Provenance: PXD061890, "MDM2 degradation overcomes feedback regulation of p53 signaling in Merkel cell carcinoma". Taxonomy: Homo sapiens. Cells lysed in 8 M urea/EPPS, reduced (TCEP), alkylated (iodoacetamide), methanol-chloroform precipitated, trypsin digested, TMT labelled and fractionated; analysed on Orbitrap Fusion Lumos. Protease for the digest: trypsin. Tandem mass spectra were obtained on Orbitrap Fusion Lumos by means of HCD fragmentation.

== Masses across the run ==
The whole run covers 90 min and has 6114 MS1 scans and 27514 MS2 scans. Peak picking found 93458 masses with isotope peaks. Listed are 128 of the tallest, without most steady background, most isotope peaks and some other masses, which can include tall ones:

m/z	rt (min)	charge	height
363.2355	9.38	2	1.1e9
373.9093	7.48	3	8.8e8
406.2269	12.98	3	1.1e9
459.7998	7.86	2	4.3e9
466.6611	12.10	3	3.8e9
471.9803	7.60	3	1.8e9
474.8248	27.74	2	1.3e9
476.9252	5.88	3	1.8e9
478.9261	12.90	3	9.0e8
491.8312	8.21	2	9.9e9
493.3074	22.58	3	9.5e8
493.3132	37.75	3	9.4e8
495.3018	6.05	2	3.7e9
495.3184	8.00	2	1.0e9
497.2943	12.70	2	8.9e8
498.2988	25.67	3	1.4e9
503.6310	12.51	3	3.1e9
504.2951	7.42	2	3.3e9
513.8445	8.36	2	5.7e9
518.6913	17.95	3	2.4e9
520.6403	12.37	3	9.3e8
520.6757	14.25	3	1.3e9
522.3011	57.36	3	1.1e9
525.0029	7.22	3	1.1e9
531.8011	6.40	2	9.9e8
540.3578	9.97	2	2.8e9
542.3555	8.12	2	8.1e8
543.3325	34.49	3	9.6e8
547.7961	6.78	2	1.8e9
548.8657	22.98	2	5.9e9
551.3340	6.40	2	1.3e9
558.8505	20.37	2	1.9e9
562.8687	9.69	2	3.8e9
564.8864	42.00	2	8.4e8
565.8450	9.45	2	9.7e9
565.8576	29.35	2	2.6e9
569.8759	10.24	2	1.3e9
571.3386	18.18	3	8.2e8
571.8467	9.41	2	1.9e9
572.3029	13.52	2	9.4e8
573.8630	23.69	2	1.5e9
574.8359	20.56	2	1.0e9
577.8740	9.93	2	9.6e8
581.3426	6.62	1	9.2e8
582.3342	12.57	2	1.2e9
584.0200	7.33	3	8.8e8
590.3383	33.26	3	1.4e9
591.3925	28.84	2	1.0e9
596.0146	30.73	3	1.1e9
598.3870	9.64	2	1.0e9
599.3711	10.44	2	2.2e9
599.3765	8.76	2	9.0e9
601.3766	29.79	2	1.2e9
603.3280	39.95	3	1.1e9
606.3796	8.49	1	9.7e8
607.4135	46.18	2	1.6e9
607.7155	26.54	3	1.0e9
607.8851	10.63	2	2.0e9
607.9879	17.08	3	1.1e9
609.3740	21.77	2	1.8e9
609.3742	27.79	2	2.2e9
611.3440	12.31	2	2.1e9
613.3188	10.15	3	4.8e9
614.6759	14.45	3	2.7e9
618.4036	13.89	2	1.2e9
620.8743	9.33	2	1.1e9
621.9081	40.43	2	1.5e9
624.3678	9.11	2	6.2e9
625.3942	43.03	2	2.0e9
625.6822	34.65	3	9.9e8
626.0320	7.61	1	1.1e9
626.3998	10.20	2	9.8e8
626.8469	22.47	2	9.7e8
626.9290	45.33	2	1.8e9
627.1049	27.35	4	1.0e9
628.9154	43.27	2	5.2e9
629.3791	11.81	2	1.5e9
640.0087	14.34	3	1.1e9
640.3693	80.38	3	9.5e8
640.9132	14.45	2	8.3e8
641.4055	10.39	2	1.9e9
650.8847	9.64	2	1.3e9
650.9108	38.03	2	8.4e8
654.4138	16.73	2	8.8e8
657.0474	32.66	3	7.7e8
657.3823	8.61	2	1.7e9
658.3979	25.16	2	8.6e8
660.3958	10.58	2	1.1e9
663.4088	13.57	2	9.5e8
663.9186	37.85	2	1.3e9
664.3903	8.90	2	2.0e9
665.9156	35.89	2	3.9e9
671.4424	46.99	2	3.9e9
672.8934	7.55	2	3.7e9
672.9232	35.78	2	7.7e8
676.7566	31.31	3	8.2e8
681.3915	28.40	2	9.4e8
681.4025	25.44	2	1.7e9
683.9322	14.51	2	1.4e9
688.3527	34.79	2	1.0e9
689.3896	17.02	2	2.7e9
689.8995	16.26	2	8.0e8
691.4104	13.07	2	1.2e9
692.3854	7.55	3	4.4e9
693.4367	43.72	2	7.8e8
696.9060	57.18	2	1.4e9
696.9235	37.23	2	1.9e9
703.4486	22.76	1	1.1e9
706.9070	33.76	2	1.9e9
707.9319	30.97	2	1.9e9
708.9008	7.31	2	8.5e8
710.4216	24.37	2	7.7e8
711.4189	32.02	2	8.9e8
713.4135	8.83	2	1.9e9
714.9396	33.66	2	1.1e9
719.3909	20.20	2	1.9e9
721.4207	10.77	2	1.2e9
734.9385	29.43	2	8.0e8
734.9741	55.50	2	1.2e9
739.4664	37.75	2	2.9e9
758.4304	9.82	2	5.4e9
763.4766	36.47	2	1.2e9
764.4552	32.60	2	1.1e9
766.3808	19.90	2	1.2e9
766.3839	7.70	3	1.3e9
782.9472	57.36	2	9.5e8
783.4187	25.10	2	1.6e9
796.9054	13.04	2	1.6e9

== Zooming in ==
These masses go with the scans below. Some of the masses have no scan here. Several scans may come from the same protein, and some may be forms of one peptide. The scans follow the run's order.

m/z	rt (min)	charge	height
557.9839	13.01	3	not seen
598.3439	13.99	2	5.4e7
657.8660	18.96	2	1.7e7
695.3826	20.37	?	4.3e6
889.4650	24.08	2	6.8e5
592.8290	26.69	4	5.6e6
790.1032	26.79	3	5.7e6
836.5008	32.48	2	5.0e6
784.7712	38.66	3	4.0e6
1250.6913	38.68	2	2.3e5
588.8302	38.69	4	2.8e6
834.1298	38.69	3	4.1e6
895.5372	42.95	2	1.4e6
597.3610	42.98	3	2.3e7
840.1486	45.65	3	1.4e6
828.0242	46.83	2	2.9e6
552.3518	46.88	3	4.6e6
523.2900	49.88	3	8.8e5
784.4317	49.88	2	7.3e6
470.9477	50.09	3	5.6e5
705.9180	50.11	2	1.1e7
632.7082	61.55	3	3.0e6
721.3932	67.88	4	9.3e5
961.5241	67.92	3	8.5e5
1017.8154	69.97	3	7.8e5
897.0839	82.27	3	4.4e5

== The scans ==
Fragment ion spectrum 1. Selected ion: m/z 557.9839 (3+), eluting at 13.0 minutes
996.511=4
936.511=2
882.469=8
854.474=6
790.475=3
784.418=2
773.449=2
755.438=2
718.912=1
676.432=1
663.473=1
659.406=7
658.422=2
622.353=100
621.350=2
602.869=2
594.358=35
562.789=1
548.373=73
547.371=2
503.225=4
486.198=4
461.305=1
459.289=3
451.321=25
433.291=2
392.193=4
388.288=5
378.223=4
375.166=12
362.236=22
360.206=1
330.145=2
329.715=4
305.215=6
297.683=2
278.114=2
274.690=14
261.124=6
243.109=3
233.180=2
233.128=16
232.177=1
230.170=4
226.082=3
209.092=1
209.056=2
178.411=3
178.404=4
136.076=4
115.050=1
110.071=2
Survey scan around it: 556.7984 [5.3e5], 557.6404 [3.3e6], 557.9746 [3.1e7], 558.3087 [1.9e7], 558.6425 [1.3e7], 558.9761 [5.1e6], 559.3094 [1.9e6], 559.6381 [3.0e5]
Suggested sequence: [TMTpro]-GPYPYNQPK[TMTpro]
Certainty: 99%
Alternatives: -
Source protein: RNA helicase aquarius (AQR, O60306)
What each peak is:
y1: 451.321
y2: 548.373
y2++: 274.690
y3: 676.432
y4: 790.475
b1: 362.236
b2: 459.289
b3: 622.353
b5: 882.469
b6: 996.511
y3-H2O: 658.422
y3-NH3: 659.406
y4-NH3: 773.449
y5-NH3: 936.511
a3: 594.358
a5: 854.474
int. PY-CO: 233.128
int. NQ: 243.109
int. PY: 261.124
int. YN: 278.114
int. PYN: 375.166
int. PYNQ: 503.225
imm Y: 136.076
cleaved tag: 305.215

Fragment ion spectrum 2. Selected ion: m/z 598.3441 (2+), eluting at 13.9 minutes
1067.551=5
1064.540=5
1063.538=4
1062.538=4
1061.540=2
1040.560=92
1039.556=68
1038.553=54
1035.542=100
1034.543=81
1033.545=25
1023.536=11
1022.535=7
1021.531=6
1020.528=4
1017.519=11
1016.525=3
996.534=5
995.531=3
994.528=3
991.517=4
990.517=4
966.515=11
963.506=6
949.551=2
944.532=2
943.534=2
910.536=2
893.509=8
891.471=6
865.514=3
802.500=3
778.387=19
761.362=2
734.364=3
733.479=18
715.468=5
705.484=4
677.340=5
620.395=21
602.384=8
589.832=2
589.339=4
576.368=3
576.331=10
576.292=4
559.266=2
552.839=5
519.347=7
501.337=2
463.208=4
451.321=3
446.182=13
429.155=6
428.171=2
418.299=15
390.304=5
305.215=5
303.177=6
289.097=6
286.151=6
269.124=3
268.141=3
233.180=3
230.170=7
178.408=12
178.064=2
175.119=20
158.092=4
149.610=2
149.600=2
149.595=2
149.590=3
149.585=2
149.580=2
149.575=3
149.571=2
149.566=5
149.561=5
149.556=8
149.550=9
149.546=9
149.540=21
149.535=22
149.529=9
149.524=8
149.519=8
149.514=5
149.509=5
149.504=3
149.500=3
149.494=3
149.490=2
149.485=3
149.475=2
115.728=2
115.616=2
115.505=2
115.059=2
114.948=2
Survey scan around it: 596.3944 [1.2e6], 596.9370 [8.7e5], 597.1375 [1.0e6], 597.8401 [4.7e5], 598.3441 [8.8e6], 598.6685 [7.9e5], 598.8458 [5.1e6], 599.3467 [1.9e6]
Suggested sequence: [TMTpro]-LTTIC[Carbamidomethyl]QR
Certainty: 99%
Alternatives: -
Source protein: DNA polymerase epsilon catalytic subunit A (POLE, Q07864)
What each peak is:
y1: 175.119
y2: 303.177
y3: 463.208
y4: 576.292
y5: 677.340
y6: 778.387
b1: 418.299
b2: 519.347
b3: 620.395
b4: 733.479
b5: 893.509
y1-NH3: 158.092
y2-NH3: 286.151
y3-NH3: 446.182
y4-NH3: 559.266
y6-NH3: 761.362
b2-H2O: 501.337
b3-H2O: 602.384
b4-H2O: 715.468
a1: 390.304
a4: 705.484
a5: 865.514
p-H2O++: 589.339
p-NH3++: 589.832
cleaved tag: 305.215

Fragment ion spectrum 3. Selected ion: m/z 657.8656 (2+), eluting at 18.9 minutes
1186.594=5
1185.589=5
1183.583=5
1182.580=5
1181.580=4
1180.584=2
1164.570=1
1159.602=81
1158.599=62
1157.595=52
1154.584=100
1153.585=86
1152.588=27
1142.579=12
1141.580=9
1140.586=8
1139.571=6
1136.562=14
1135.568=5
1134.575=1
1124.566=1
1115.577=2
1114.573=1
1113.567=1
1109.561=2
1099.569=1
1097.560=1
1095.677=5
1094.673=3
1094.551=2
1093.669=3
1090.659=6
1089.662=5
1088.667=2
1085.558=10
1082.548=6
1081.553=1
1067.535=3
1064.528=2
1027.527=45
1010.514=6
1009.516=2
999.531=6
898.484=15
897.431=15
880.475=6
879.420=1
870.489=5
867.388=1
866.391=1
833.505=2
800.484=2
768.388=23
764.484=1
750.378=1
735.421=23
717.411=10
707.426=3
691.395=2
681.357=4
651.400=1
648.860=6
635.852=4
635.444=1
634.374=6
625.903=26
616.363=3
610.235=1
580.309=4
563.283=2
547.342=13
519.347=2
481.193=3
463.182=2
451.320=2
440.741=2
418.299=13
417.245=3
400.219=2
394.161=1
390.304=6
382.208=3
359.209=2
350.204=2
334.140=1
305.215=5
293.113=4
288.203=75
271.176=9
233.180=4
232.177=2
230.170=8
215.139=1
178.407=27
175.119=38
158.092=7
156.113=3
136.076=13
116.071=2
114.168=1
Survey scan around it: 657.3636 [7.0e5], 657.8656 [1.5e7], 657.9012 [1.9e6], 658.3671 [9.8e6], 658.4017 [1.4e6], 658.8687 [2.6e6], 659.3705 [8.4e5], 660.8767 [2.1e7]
Suggested sequence: [TMTpro]-LESTYEIR
Certainty: 99%
Alternatives: -
Source protein: RNA helicase aquarius (AQR, O60306)
What each peak is:
y1: 175.119
y2: 288.203
y3: 417.245
y4: 580.309
y5: 681.357
y6: 768.388
y7: 897.431
b1: 418.299
b2: 547.342
b3: 634.374
b4: 735.421
b5: 898.484
b6: 1027.527
y1-NH3: 158.092
y2-NH3: 271.176
y3-NH3: 400.219
y4-NH3: 563.283
y6-H2O: 750.378
y7-H2O: 879.420
b3-H2O: 616.363
b4-H2O: 717.411
b5-H2O: 880.475
b6-H2O: 1009.516
a1: 390.304
a2: 519.347
a4: 707.426
a5: 870.489
a6: 999.531
p-H2O++: 648.860
int. TYE: 394.161
int. ESTY: 481.193
imm Y: 136.076
cleaved tag: 305.215

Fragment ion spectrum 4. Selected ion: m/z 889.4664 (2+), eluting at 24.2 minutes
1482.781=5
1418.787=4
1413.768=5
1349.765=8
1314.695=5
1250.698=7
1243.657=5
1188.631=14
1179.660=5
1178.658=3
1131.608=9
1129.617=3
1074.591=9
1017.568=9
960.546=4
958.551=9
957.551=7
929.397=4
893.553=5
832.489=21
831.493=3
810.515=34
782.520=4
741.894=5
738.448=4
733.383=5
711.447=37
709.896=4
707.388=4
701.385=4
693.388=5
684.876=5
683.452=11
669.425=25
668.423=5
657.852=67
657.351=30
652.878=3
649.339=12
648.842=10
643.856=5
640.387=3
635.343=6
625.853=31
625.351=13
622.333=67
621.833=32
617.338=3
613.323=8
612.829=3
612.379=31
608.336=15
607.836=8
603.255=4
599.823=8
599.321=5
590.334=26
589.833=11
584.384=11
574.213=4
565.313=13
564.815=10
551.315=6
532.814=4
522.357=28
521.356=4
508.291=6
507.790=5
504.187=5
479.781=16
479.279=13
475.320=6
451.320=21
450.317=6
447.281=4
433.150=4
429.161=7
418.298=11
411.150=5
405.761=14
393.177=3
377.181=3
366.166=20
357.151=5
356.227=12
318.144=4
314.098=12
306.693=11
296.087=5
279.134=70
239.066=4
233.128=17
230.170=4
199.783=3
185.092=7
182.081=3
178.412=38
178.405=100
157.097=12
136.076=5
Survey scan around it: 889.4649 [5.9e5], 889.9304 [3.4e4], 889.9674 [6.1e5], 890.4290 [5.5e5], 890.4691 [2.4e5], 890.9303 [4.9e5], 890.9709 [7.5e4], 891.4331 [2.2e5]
Suggested sequence: [TMTpro]-LGHVVM[Oxidation]GNNAVSPY
Certainty: 99%
Alternatives: -
Source protein: Eukaryotic translation initiation factor 3 subunit E (EIF3E, P60228)
What each peak is:
y1: 182.081
y2: 279.134
y3: 366.166
b1: 418.298
b2: 475.320
b3: 612.379
b4: 711.447
b5: 810.515
b6: 957.551
b7++: 507.790
b8++: 564.815
b9++: 621.833
b10++: 657.351
b6-CH4SO: 893.553
b9-CH4SO: 1178.658
b9-H2O++: 612.829
b9-NH3++: 613.323
b10-NH3++: 648.842
b12-NH3: 1482.781
b12-NH3++: 741.894
a3: 584.384
a4: 683.452
a5: 782.520
int. GNNA: 357.151
int. M[Oxidation]GNN: 433.150
imm Y: 136.076
b7++ iso1: 508.291
b8++ iso1: 565.313
b10-NH3++ iso1: 649.339

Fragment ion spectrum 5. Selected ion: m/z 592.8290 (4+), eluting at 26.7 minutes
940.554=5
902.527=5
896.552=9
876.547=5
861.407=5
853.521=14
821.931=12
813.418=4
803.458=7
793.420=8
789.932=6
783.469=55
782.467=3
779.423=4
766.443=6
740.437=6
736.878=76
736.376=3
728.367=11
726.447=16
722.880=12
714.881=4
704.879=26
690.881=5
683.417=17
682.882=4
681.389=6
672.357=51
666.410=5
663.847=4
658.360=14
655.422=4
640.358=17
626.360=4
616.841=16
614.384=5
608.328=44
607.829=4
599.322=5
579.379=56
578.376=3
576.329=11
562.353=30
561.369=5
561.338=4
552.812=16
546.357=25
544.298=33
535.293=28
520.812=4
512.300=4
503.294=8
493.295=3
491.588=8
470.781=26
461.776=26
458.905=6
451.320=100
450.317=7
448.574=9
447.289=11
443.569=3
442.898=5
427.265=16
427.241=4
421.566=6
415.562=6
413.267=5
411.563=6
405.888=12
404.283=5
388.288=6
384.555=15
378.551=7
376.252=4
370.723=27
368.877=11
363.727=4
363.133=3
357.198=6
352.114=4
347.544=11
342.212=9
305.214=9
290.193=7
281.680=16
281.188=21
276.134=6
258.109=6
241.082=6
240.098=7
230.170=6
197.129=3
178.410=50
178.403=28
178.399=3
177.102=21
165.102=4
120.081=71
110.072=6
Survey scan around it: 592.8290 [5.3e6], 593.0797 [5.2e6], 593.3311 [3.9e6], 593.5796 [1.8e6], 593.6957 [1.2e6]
Suggested sequence: [TMTpro]-AAVHGLSM[Oxidation]QQEIGFQK[TMTpro]
Certainty: 99%
Alternatives: -
Source protein: DNA polymerase epsilon catalytic subunit A (POLE, Q07864)
What each peak is:
y1: 451.320
y2: 579.379
y2++: 290.193
y3: 726.447
y3++: 363.727
y4: 783.469
y5: 896.552
y9++: 714.881
b1: 376.252
b2: 447.289
b3: 546.357
b4: 683.417
b4++: 342.212
b5: 740.437
b5++: 370.723
b6: 853.521
b6++: 427.265
b7: 940.554
b7++: 470.781
b8++: 544.298
b9++: 608.328
b10++: 672.357
b11++: 736.878
b12++: 793.420
b13++: 821.931
y2-H2O: 561.369
y2-NH3: 562.353
y2-NH3++: 281.680
y4-NH3: 766.443
y9-CH4SO++: 682.882
b7-H2O++: 461.776
b8-H2O++: 535.293
b9-H2O++: 599.322
b10-NH3++: 663.847
b11-NH3++: 728.367
b13-NH3++: 813.418
a4: 655.422
int. QE-H2O: 240.098
int. QE: 258.109
int. FQ: 276.134
int. SM[Oxidation]Q: 363.133
imm H: 110.072
imm F: 120.081
cleaved tag: 305.214

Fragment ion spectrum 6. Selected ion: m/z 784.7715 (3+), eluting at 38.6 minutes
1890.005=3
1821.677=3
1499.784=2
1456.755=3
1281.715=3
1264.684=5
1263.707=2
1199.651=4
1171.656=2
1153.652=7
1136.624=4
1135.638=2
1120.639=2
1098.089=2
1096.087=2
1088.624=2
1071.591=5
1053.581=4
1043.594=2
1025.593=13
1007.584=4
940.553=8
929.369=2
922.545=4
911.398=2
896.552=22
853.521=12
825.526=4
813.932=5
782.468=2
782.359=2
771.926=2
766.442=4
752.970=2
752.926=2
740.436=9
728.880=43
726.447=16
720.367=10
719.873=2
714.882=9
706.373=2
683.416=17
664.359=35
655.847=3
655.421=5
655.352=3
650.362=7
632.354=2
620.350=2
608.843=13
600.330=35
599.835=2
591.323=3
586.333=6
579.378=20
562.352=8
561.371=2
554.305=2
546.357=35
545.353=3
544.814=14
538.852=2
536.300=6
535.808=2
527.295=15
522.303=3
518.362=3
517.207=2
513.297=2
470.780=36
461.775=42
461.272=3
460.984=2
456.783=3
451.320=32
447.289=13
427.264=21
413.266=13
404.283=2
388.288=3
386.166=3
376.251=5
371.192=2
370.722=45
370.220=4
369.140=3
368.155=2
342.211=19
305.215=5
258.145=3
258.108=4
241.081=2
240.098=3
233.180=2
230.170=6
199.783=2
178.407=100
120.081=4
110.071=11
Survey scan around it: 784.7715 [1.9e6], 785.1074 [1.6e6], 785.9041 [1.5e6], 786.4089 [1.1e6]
Compared with scan 5, the neutral mass is about 15.99 Da lighter. Recurring here: that scan's b6, b6++, b7, b7++, y1, y2, y3 and y5. Moved by the same mass, divided by the ion's charge: that scan's b8++ to 536.300, b9++ to 600.330, b10++ to 664.359, b11++ to 728.880, b13++ to 813.932.
Suggested sequence: [TMTpro]-AAVHGLSMQQEIGFQK[TMTpro]
Certainty: 99%
Alternatives: -
Source protein: DNA polymerase epsilon catalytic subunit A (POLE, Q07864)
What each peak is:
y1: 451.320
y2: 579.378
y3: 726.447
y5: 896.552
y6: 1025.593
y6++: 513.297
y7: 1153.652
y8: 1281.715
y10: 1499.784
b1: 376.251
b2: 447.289
b3: 546.357
b4: 683.416
b4++: 342.211
b5: 740.436
b5++: 370.722
b6: 853.521
b6++: 427.264
b7: 940.553
b7++: 470.780
b8: 1071.591
b8++: 536.300
b9: 1199.651
b9++: 600.330
b10++: 664.359
b11: 1456.755
b11++: 728.880
b13++: 813.932
y2-H2O: 561.371
y2-NH3: 562.352
y4-NH3: 766.442
y6-H2O: 1007.584
y7-H2O: 1135.638
y7-NH3: 1136.624
y8-H2O: 1263.707
y8-NH3: 1264.684
y8-H2O++: 632.354
b7-H2O: 922.545
b7-H2O++: 461.775
b8-H2O: 1053.581
b8-H2O++: 527.295
b9-H2O++: 591.323
b10-H2O++: 655.352
b10-NH3++: 655.847
b11-H2O++: 719.873
b11-NH3++: 720.367
a3: 518.362
a4: 655.421
a6: 825.526
a8: 1043.594
a9: 1171.656
int. QE-H2O: 240.098
int. QE: 258.108
int. GLS: 258.145
int. QQE-H2O: 368.155
int. QEI: 371.192
int. QQE: 386.166
int. MQQE: 517.207
imm H: 110.071
imm F: 120.081
cleaved tag: 305.215

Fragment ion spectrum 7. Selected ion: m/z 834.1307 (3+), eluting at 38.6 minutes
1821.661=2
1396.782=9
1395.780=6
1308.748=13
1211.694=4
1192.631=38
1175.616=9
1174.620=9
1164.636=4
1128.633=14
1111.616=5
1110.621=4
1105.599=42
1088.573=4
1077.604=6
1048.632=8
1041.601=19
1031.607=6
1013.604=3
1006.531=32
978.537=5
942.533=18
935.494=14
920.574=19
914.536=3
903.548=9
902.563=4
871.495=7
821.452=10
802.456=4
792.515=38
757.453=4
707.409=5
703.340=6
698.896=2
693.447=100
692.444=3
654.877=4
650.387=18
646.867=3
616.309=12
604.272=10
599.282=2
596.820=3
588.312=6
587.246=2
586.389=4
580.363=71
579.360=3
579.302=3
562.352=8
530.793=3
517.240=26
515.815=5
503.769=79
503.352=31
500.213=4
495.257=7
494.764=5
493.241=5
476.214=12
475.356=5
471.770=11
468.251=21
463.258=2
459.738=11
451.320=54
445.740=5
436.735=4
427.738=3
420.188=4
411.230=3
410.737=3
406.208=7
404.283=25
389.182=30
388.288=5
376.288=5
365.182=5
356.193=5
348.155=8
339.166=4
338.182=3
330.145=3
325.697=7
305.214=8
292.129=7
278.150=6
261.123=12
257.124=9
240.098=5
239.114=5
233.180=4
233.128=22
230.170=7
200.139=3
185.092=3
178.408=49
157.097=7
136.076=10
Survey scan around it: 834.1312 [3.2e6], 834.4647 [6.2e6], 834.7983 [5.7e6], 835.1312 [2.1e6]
Suggested sequence: [TMTpro]-VVM[Oxidation]GNNAVSPYQQVIEK[TMTpro]
Certainty: 99%
Alternatives: -
Source protein: Eukaryotic translation initiation factor 3 subunit E (EIF3E, P60228)
What each peak is:
y1: 451.320
y2: 580.363
y3: 693.447
y4: 792.515
y5: 920.574
y6: 1048.632
y7: 1211.694
y8: 1308.748
y8++: 654.877
y9: 1395.780
b1: 404.283
b2: 503.352
b3: 650.387
b4: 707.409
b5: 821.452
b6: 935.494
b7: 1006.531
b8: 1105.599
b9: 1192.631
y2-H2O: 562.352
y5-H2O: 902.563
y5-NH3: 903.548
y6-NH3: 1031.607
y6-H2O++: 515.815
b3-CH4SO: 586.389
b5-CH4SO: 757.453
b6-CH4SO: 871.495
b7-CH4SO: 942.533
b8-CH4SO: 1041.601
b8-NH3: 1088.573
b9-CH4SO: 1128.633
b9-H2O: 1174.620
b9-NH3: 1175.616
a1: 376.288
a2: 475.356
a7: 978.537
a8: 1077.604
a9: 1164.636
int. SP-CO: 157.097
int. SP: 185.092
int. PY-CO: 233.128
int. QQ: 257.124
int. PY: 261.123
int. YQ: 292.129
int. SPY-H2O: 330.145
int. SPY: 348.155
int. QQV: 356.193
int. PYQ: 389.182
int. YQQ: 420.188
int. SPYQ: 476.214
int. PYQQ: 517.240
int. PYQQV: 616.309
imm Y: 136.076
cleaved tag: 305.214
y9 iso1: 1396.782

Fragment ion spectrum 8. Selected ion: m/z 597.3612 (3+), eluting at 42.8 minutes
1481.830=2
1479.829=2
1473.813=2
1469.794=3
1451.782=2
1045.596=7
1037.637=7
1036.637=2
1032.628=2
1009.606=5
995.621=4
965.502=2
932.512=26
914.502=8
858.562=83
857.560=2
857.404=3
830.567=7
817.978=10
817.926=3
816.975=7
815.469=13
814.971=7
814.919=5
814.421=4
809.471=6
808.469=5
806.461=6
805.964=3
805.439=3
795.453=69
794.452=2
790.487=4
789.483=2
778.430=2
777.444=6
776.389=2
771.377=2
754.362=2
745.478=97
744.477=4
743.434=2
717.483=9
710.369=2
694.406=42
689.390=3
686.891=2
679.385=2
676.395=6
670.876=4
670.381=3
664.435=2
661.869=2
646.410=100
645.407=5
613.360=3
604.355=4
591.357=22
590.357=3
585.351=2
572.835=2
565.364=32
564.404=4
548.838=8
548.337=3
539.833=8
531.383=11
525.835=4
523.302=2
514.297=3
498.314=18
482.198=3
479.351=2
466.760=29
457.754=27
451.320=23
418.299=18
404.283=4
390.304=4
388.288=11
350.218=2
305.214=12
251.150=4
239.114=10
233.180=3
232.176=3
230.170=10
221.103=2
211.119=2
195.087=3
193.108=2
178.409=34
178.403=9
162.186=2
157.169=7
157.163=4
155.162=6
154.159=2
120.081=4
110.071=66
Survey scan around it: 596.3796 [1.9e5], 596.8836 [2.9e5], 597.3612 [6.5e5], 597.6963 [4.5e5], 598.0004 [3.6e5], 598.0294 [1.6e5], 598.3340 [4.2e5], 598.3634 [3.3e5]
Suggested sequence: [TMTpro]-LLDVIHTENK[TMTpro]
Certainty: 99%
Alternatives: -
Source protein: Cyclin-dependent kinase 2 (CDK2, P24941)
What each peak is:
y1: 451.320
y2: 565.364
y3: 694.406
y4: 795.453
y5: 932.512
y5++: 466.760
y6: 1045.596
y6++: 523.302
y7++: 572.835
y9++: 686.891
b1: 418.299
b2: 531.383
b3: 646.410
b4: 745.478
b5: 858.562
b6: 995.621
b6++: 498.314
b7++: 548.838
b8++: 613.360
b9++: 670.381
y2-NH3: 548.337
y3-H2O: 676.395
y4-H2O: 777.444
y4-NH3: 778.430
y5-H2O: 914.502
y5-H2O++: 457.754
y6-H2O++: 514.297
b7-H2O++: 539.833
b8-H2O++: 604.355
b9-NH3++: 661.869
a1: 390.304
a4: 717.483
a5: 830.567
p-H2O+++: 591.357
int. HT-CO: 211.119
int. HT-H2O: 221.103
int. HT: 239.114
int. IH: 251.150
int. VIH: 350.218
int. HTEN: 482.198
imm H: 110.071
cleaved tag: 305.214

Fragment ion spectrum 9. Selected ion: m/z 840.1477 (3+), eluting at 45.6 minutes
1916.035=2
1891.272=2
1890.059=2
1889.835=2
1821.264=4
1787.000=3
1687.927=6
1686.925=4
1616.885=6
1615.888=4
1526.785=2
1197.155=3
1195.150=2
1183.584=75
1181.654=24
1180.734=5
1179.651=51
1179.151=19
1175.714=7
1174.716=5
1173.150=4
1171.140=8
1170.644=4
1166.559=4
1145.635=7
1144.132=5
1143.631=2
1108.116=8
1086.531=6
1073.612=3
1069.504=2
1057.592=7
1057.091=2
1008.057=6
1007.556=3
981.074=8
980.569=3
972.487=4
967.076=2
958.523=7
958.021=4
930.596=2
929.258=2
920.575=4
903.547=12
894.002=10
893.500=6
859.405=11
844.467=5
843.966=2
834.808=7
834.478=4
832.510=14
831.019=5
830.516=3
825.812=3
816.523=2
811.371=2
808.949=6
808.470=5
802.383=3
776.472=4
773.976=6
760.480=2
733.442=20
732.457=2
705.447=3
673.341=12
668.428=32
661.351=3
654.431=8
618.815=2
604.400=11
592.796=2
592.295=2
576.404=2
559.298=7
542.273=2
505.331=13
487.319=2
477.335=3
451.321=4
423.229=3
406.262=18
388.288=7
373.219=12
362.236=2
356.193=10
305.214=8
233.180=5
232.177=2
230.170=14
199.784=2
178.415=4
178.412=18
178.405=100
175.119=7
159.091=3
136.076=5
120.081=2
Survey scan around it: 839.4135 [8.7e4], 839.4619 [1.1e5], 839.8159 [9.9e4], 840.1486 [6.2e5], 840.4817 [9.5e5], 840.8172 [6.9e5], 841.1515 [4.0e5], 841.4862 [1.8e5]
Suggested sequence: [TMTpro]-TVVEVAK[TMTpro]PNIGENWPTR
Certainty: 99%
Alternatives: -
Source protein: RNA helicase aquarius (AQR, O60306)
What each peak is:
y1: 175.119
y3: 373.219
y4: 559.298
y5: 673.341
y6: 802.383
y7: 859.405
y8: 972.487
y9: 1086.531
y10: 1183.584
y10++: 592.295
y11: 1615.888
y12: 1686.925
y12++: 843.966
y13++: 893.500
y14++: 958.021
y15++: 1007.556
y16++: 1057.091
b1: 406.262
b2: 505.331
b3: 604.400
b4: 733.442
b5: 832.510
b6: 903.547
b7++: 668.428
b9++: 773.976
b10++: 830.516
b13++: 980.569
b14++: 1073.612
y3-NH3: 356.193
y4-NH3: 542.273
y9-NH3: 1069.504
y10-NH3: 1166.559
b2-H2O: 487.319
a2: 477.335
a3: 576.404
a4: 705.447
p-NH3+++: 834.478
int. EVAK[TMTpro]: 732.457
imm W: 159.091
cleaved tag: 305.214
y10++ iso1: 592.796
b10++ iso1: 831.019
p-NH3+++ iso1: 834.808
y13++ iso1: 894.002
y14++ iso1: 958.523
b13++ iso1: 981.074
y15++ iso1: 1008.057
y11 iso1: 1616.885
y12 iso1: 1687.927

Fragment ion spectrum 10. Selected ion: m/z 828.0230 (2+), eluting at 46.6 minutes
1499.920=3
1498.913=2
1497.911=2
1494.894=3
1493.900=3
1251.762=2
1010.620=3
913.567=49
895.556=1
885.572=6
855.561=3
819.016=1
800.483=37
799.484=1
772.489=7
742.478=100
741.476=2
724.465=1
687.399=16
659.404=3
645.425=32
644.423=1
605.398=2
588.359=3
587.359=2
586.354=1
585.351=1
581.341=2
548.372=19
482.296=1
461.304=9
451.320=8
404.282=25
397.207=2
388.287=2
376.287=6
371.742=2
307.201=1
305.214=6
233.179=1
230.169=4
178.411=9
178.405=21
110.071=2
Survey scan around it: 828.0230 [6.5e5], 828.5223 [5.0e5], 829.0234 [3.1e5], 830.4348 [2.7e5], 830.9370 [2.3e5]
Suggested sequence: [TMTpro]-VGPELLPPPK[TMTpro]
Certainty: 99%
Alternatives: -
Source protein: DNA polymerase epsilon catalytic subunit A (POLE, Q07864)
What each peak is:
y1: 451.320
y2: 548.372
y3: 645.425
y4: 742.478
y5: 855.561
y9: 1251.762
b1: 404.282
b2: 461.304
b4: 687.399
b5: 800.483
b6: 913.567
b7: 1010.620
y4-H2O: 724.465
b6-H2O: 895.556
a1: 376.287
a4: 659.404
a5: 772.489
a6: 885.572
p-H2O++: 819.016
int. GPEL: 397.207
cleaved tag: 305.214

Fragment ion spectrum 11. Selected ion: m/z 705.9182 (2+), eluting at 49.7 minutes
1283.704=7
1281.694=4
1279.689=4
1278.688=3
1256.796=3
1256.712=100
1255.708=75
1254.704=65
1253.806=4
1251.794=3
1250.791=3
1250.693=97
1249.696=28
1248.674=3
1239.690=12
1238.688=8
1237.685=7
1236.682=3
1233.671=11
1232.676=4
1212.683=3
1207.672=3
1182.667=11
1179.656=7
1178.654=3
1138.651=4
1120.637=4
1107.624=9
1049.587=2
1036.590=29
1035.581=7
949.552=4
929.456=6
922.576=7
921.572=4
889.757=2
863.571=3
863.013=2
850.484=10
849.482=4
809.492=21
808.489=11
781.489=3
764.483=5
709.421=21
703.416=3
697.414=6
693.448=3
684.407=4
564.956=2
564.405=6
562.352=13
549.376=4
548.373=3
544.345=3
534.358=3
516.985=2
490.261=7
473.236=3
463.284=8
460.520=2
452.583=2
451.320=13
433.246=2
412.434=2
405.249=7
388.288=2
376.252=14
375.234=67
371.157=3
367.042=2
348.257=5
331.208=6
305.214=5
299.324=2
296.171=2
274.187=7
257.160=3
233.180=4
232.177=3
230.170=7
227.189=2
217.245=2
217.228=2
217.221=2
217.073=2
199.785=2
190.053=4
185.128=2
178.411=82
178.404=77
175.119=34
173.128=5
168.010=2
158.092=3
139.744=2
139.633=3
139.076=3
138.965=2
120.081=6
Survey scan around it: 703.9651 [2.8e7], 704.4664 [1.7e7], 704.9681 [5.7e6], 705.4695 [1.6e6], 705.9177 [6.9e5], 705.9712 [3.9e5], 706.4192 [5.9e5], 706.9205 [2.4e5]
Suggested sequence: [TMTpro]-ASVFVLDTVR
Certainty: 99%
Alternatives: -
Source protein: DNA polymerase epsilon catalytic subunit A (POLE, Q07864)
What each peak is:
y1: 175.119
y2: 274.187
y3: 375.234
y4: 490.261
y7: 849.482
y9: 1035.581
b1: 376.252
b2: 463.284
b3: 562.352
b4: 709.421
b5: 808.489
b6: 921.572
b7: 1036.590
y1-NH3: 158.092
y2-NH3: 257.160
y4-NH3: 473.236
y6-H2O: 684.407
b3-H2O: 544.345
a1: 348.257
a3: 534.358
int. SVFV: 433.246
imm F: 120.081
cleaved tag: 305.214

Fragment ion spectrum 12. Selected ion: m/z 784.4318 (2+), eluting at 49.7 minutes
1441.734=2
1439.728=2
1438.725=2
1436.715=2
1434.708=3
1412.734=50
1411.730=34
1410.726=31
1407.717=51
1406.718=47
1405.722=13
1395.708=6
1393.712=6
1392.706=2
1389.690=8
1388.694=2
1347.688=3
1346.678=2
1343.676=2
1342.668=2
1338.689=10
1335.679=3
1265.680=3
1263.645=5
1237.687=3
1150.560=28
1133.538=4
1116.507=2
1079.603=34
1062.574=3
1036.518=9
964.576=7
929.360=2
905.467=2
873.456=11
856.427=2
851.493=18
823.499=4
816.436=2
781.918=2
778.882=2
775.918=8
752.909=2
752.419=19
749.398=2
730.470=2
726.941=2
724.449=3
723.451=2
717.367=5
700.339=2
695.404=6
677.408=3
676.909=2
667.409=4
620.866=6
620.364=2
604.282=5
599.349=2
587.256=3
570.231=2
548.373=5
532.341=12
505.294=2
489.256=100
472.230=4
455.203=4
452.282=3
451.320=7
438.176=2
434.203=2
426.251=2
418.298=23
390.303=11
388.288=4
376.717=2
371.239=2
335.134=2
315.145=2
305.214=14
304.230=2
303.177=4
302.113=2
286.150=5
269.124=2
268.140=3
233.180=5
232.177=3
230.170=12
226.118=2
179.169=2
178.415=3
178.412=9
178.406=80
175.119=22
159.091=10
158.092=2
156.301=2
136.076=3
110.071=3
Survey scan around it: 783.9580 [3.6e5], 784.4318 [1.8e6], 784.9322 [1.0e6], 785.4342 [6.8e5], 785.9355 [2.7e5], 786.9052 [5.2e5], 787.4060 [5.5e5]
Suggested sequence: [TMTpro]-INYGVLDWQR
Certainty: 99%
Alternatives: -
Source protein: DNA polymerase epsilon catalytic subunit A (POLE, Q07864)
What each peak is:
y1: 175.119
y2: 303.177
y3: 489.256
y4: 604.282
y5: 717.367
y6: 816.436
y7: 873.456
y8: 1036.518
y9: 1150.560
b1: 418.298
b2: 532.341
b3: 695.404
b4: 752.419
b5: 851.493
b6: 964.576
b7: 1079.603
b8: 1265.680
y1-NH3: 158.092
y2-NH3: 286.150
y3-NH3: 472.230
y4-NH3: 587.256
y5-NH3: 700.339
y7-NH3: 856.427
y9-NH3: 1133.538
b7-NH3: 1062.574
a1: 390.303
a3: 667.409
a5: 823.499
a8: 1237.687
p-NH3++: 775.918
int. DW: 302.113
int. WQ: 315.145
int. NYG: 335.134
int. NYGV: 434.203
imm Y: 136.076
imm W: 159.091
cleaved tag: 305.214

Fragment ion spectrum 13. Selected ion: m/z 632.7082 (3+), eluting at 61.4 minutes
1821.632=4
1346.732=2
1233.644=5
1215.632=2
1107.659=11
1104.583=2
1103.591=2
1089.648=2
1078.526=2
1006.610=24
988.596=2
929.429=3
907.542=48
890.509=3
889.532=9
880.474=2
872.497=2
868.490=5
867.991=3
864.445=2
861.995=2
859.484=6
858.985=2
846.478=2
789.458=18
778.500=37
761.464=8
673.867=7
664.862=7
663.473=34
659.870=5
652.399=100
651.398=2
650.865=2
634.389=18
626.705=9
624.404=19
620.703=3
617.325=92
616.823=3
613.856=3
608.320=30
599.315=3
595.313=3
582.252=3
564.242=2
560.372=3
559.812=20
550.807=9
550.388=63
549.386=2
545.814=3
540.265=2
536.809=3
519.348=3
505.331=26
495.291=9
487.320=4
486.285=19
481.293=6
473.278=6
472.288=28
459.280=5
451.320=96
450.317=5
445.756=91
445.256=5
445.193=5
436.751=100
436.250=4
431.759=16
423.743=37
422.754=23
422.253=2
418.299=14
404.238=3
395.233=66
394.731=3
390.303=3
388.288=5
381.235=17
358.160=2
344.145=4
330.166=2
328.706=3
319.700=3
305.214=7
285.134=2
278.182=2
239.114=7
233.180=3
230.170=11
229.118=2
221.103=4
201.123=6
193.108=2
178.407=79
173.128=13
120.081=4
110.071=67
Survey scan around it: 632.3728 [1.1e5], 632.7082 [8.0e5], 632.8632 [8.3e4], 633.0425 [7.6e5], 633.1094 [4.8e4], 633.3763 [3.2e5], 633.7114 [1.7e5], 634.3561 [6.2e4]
Suggested sequence: [TMTpro]-LSFHTVEDLVK[TMTpro]
Certainty: 99%
Alternatives: -
Source protein: DNA polymerase epsilon catalytic subunit A (POLE, Q07864)
What each peak is:
y1: 451.320
y2: 550.388
y3: 663.473
y4: 778.500
y5: 907.542
y6: 1006.610
y7: 1107.659
b1: 418.299
b2: 505.331
b3: 652.399
b4: 789.458
b4++: 395.233
b5: 890.509
b5++: 445.756
b6++: 495.291
b7++: 559.812
b8: 1233.644
b8++: 617.325
b9: 1346.732
b9++: 673.867
y5-H2O: 889.532
y6-H2O: 988.596
y7-H2O: 1089.648
y7-NH3++: 545.814
y8-H2O++: 613.856
b2-H2O: 487.320
b3-H2O: 634.389
b5-H2O: 872.497
b5-H2O++: 436.751
b6-H2O++: 486.285
b7-H2O++: 550.807
b8-H2O: 1215.632
b8-H2O++: 608.320
b9-H2O++: 664.862
a1: 390.303
a3: 624.404
a4: 761.464
p-H2O+++: 626.705
int. TV-CO: 173.128
int. TV: 201.123
int. HT-H2O: 221.103
int. VE: 229.118
int. HT: 239.114
int. FH: 285.134
int. TVE: 330.166
int. VED: 344.145
int. EDL: 358.160
int. TVED: 445.193
imm H: 110.071
imm F: 120.081
cleaved tag: 305.214

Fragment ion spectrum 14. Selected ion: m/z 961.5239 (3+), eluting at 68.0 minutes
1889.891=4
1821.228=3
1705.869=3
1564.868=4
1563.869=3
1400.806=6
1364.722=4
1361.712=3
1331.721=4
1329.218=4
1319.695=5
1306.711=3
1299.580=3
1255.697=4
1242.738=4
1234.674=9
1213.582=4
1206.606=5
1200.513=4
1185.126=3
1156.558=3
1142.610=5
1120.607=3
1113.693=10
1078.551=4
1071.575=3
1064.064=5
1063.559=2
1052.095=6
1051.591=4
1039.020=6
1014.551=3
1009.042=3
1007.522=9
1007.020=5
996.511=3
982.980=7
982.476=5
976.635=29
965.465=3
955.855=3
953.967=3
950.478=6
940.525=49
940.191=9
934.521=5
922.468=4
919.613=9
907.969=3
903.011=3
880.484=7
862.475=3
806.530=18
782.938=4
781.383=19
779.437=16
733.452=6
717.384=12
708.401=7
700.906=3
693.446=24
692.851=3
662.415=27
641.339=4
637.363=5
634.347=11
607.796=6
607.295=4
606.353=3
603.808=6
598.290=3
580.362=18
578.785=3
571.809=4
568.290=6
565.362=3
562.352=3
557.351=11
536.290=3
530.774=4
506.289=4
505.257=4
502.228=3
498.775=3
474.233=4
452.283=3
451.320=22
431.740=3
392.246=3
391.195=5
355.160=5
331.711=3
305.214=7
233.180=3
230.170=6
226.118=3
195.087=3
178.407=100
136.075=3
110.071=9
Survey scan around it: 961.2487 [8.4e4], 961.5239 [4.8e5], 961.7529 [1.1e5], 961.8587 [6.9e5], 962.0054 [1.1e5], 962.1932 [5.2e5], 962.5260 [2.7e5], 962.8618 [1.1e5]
Suggested sequence: [TMTpro]-SNQM[Oxidation]PSLGALYSAEHGLLLEK[TMTpro]
Certainty: 99%
Alternatives: -
Source protein: DNA polymerase epsilon catalytic subunit A (POLE, Q07864)
What each peak is:
y1: 451.320
y2: 580.362
y3: 693.446
y4: 806.530
y5: 919.613
y6: 976.635
y7: 1113.693
y7++: 557.351
y8: 1242.738
y10: 1400.806
y10++: 700.906
y11: 1563.869
y14++: 903.011
y17++: 1051.591
b1: 392.246
b2: 506.289
b3: 634.347
b4: 781.383
b6: 965.465
b7: 1078.551
b9: 1206.606
b10: 1319.695
b15++: 953.967
b16++: 982.476
b17++: 1039.020
y2-H2O: 562.352
b4-CH4SO: 717.384
b7-CH4SO: 1014.551
b8-CH4SO: 1071.575
b9-CH4SO: 1142.610
b10-CH4SO: 1255.697
b14-CH4SO: 1705.869
b15-NH3: 1889.891
a3: 606.353
p-CH4SO+++: 940.191
p-NH3+++: 955.855
imm H: 110.071
imm Y: 136.075
cleaved tag: 305.214
b16++ iso1: 982.980
y17++ iso1: 1052.095
y11 iso1: 1564.868

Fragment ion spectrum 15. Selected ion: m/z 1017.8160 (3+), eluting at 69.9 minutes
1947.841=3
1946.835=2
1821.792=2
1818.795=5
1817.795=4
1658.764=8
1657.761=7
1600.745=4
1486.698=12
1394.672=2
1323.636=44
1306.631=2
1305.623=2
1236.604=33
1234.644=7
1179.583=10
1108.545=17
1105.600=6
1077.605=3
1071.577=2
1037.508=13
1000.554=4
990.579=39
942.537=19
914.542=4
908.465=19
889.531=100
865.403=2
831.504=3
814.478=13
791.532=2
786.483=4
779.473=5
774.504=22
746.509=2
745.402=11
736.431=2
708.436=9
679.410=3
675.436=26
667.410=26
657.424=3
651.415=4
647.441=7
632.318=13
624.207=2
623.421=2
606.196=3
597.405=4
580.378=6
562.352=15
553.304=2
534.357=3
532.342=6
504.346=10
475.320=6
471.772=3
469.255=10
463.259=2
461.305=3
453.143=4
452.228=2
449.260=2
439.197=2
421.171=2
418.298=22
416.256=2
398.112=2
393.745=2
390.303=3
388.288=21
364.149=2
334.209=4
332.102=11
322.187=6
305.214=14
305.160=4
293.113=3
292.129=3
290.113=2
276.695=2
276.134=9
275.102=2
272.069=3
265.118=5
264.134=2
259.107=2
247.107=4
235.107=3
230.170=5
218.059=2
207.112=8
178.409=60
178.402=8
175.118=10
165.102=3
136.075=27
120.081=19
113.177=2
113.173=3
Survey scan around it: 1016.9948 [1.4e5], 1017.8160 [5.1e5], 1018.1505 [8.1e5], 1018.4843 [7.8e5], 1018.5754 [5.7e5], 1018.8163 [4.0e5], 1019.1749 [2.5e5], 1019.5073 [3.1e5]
Suggested sequence: YAK[TMTpro]FQYEC[Carbamidomethyl]GNYSGAAEYLYFFR
Certainty: 99%
Alternatives: -
Source protein: Eukaryotic translation initiation factor 3 subunit E (EIF3E, P60228)
What each peak is:
y1: 175.118
y2: 322.187
y3: 469.255
y4: 632.318
y5: 745.402
y6: 908.465
y7: 1037.508
y8: 1108.545
y9: 1179.583
y10: 1236.604
y11: 1323.636
y12: 1486.698
y13: 1600.745
y14: 1657.761
y15: 1817.795
y16: 1946.835
b2: 235.107
b3: 667.410
b3++: 334.209
b4: 814.478
b5: 942.537
b5++: 471.772
b6: 1105.600
b6++: 553.304
b7: 1234.644
b8: 1394.672
y2-NH3: 305.160
y3-NH3: 452.228
y11-H2O: 1305.623
b5-NH3++: 463.259
a2: 207.112
a4: 786.483
a5: 914.542
a6: 1077.605
int. C[Carbamidomethyl]G: 218.059
int. QY-CO: 264.134
int. YE-CO: 265.118
int. YE-H2O: 275.102
int. FQ: 276.134
int. QY: 292.129
int. YE: 293.113
int. C[Carbamidomethyl]GN: 332.102
int. AEY: 364.149
int. QYE: 421.171
int. FQY: 439.197
int. YEC[Carbamidomethyl]: 453.143
int. AK[TMTpro]: 504.346
int. K[TMTpro]F: 580.378
int. AK[TMTpro]F: 651.415
int. K[TMTpro]FQ: 708.436
int. AK[TMTpro]FQ: 779.473
imm F: 120.081
imm Y: 136.075
cleaved tag: 305.214
y11-H2O iso1: 1306.631
y14 iso1: 1658.764
y15 iso1: 1818.795
y16 iso1: 1947.841

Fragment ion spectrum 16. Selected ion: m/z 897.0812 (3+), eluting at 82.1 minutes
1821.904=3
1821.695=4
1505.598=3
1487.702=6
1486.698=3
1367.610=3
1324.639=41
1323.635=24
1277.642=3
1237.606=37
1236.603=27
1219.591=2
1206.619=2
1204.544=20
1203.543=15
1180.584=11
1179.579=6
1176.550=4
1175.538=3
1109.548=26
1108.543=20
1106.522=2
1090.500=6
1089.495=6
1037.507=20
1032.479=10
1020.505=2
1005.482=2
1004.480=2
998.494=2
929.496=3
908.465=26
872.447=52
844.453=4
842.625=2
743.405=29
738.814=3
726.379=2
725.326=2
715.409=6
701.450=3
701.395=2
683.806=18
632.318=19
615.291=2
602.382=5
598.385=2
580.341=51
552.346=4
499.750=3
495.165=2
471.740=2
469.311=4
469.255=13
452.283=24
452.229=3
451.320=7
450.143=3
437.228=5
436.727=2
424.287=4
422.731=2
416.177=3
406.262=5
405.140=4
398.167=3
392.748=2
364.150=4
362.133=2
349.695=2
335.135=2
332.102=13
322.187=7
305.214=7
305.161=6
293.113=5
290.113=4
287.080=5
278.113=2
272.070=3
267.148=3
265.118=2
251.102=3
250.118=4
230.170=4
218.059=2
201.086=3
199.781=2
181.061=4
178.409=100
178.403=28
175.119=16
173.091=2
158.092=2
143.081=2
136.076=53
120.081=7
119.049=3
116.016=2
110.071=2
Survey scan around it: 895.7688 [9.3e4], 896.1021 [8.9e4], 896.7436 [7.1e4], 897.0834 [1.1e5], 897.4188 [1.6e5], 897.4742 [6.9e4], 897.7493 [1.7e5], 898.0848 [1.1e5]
Relative to scan 15, this peptide measures about 362.20 Da lighter. Shared peaks include scan 15's y4, y6, y7, y8, y9, y10, y11 and y12. Moved by the same mass: that scan's b4 to 452.283 (b1 here), b5 to 580.341 (b2 here), b6 to 743.405 (b3 here), b7 to 872.447 (b4 here), b8 to 1032.479 (b5 here).
Suggested sequence: [TMTpro]-FQYEC[Carbamidomethyl]GNYSGAAEYLYFFR
Certainty: 99%
Alternatives: -
Source protein: Eukaryotic translation initiation factor 3 subunit E (EIF3E, P60228)
What each peak is:
y1: 175.119
y2: 322.187
y3: 469.255
y4: 632.318
y6: 908.465
y7: 1037.507
y8: 1108.543
y9: 1179.579
y10: 1236.603
y11: 1323.635
y12: 1486.698
b1: 452.283
b2: 580.341
b3: 743.405
b4: 872.447
b5: 1032.479
b6: 1089.495
b7: 1203.543
y1-NH3: 158.092
y2-NH3: 305.161
y3-NH3: 452.229
y4-NH3: 615.291
b3-NH3: 726.379
a1: 424.287
a2: 552.346
a3: 715.409
a4: 844.453
a5: 1004.480
a7: 1175.538
int. AA: 143.081
int. AE-CO: 173.091
int. AE: 201.086
int. C[Carbamidomethyl]G: 218.059
int. NY-CO: 250.118
int. YS: 251.102
int. YE-CO: 265.118
int. NY: 278.113
int. YE: 293.113
int. C[Carbamidomethyl]GN: 332.102
int. GNY: 335.135
int. AEY: 364.150
int. C[Carbamidomethyl]GNY: 495.165
imm F: 120.081
imm Y: 136.076
cleaved tag: 305.214
a5 iso1: 1005.482
b6 iso1: 1090.500
y8 iso1: 1109.548
a7 iso1: 1176.550
b7 iso1: 1204.544
y10 iso1: 1237.606
Probable second peptide in the scan: [TMTpro]-TPVVTGTGPNFSLGELQGHLAYDLNPASTGLR (4+), giving b3 602.382, y7 701.395, b4 701.450, y12 1277.642

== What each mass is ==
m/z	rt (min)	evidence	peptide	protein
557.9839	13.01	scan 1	[TMTpro]-GPYPYNQPK[TMTpro]	AQR
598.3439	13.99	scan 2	[TMTpro]-LTTIC[Carbamidomethyl]QR	POLE
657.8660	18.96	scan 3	[TMTpro]-LESTYEIR	AQR
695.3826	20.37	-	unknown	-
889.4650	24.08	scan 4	[TMTpro]-LGHVVM[Oxidation]GNNAVSPY	EIF3E
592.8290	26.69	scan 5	[TMTpro]-AAVHGLSM[Oxidation]QQEIGFQK[TMTpro]	POLE
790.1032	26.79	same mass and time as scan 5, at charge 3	[TMTpro]-AAVHGLSM[Oxidation]QQEIGFQK[TMTpro]	POLE
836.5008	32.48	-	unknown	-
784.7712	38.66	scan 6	[TMTpro]-AAVHGLSMQQEIGFQK[TMTpro]	POLE
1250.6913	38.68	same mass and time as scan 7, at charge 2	[TMTpro]-VVM[Oxidation]GNNAVSPYQQVIEK[TMTpro]	EIF3E
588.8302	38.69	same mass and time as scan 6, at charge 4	[TMTpro]-AAVHGLSMQQEIGFQK[TMTpro]	POLE
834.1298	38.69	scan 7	[TMTpro]-VVM[Oxidation]GNNAVSPYQQVIEK[TMTpro]	EIF3E
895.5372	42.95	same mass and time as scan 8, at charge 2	[TMTpro]-LLDVIHTENK[TMTpro]	CDK2
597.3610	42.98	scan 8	[TMTpro]-LLDVIHTENK[TMTpro]	CDK2
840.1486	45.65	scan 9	[TMTpro]-TVVEVAK[TMTpro]PNIGENWPTR	AQR
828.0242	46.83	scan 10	[TMTpro]-VGPELLPPPK[TMTpro]	POLE
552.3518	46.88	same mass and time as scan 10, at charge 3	[TMTpro]-VGPELLPPPK[TMTpro]	POLE
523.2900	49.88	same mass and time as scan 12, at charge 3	[TMTpro]-INYGVLDWQR	POLE
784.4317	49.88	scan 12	[TMTpro]-INYGVLDWQR	POLE
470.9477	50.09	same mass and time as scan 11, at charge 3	[TMTpro]-ASVFVLDTVR	POLE
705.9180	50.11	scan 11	[TMTpro]-ASVFVLDTVR	POLE
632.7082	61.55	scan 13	[TMTpro]-LSFHTVEDLVK[TMTpro]	POLE
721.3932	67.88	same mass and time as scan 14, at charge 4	[TMTpro]-SNQM[Oxidation]PSLGALYSAEHGLLLEK[TMTpro]	POLE
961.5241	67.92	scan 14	[TMTpro]-SNQM[Oxidation]PSLGALYSAEHGLLLEK[TMTpro]	POLE
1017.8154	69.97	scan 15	YAK[TMTpro]FQYEC[Carbamidomethyl]GNYSGAAEYLYFFR	EIF3E
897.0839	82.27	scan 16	[TMTpro]-FQYEC[Carbamidomethyl]GNYSGAAEYLYFFR	EIF3E

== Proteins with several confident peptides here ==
- Scans 1, 3 and 9: 3 peptides of RNA helicase aquarius (AQR, O60306). These scans cover residues 475-482, 518-534 and 788-796 of its 1485 residues.
- Scans 2, 5, 6, 10, 11, 12, 13 and 14: 7 peptides of DNA polymerase epsilon catalytic subunit A (POLE, Q07864). These scans cover residues 155-165, 376-391, 743-749, 1510-1550 and 1617-1626 of its 2286 residues.
- Scans 4, 7, 15 and 16: 4 peptides of Eukaryotic translation initiation factor 3 subunit E (EIF3E, P60228). These scans cover residues 134-155 and 388-407 of its 445 residues.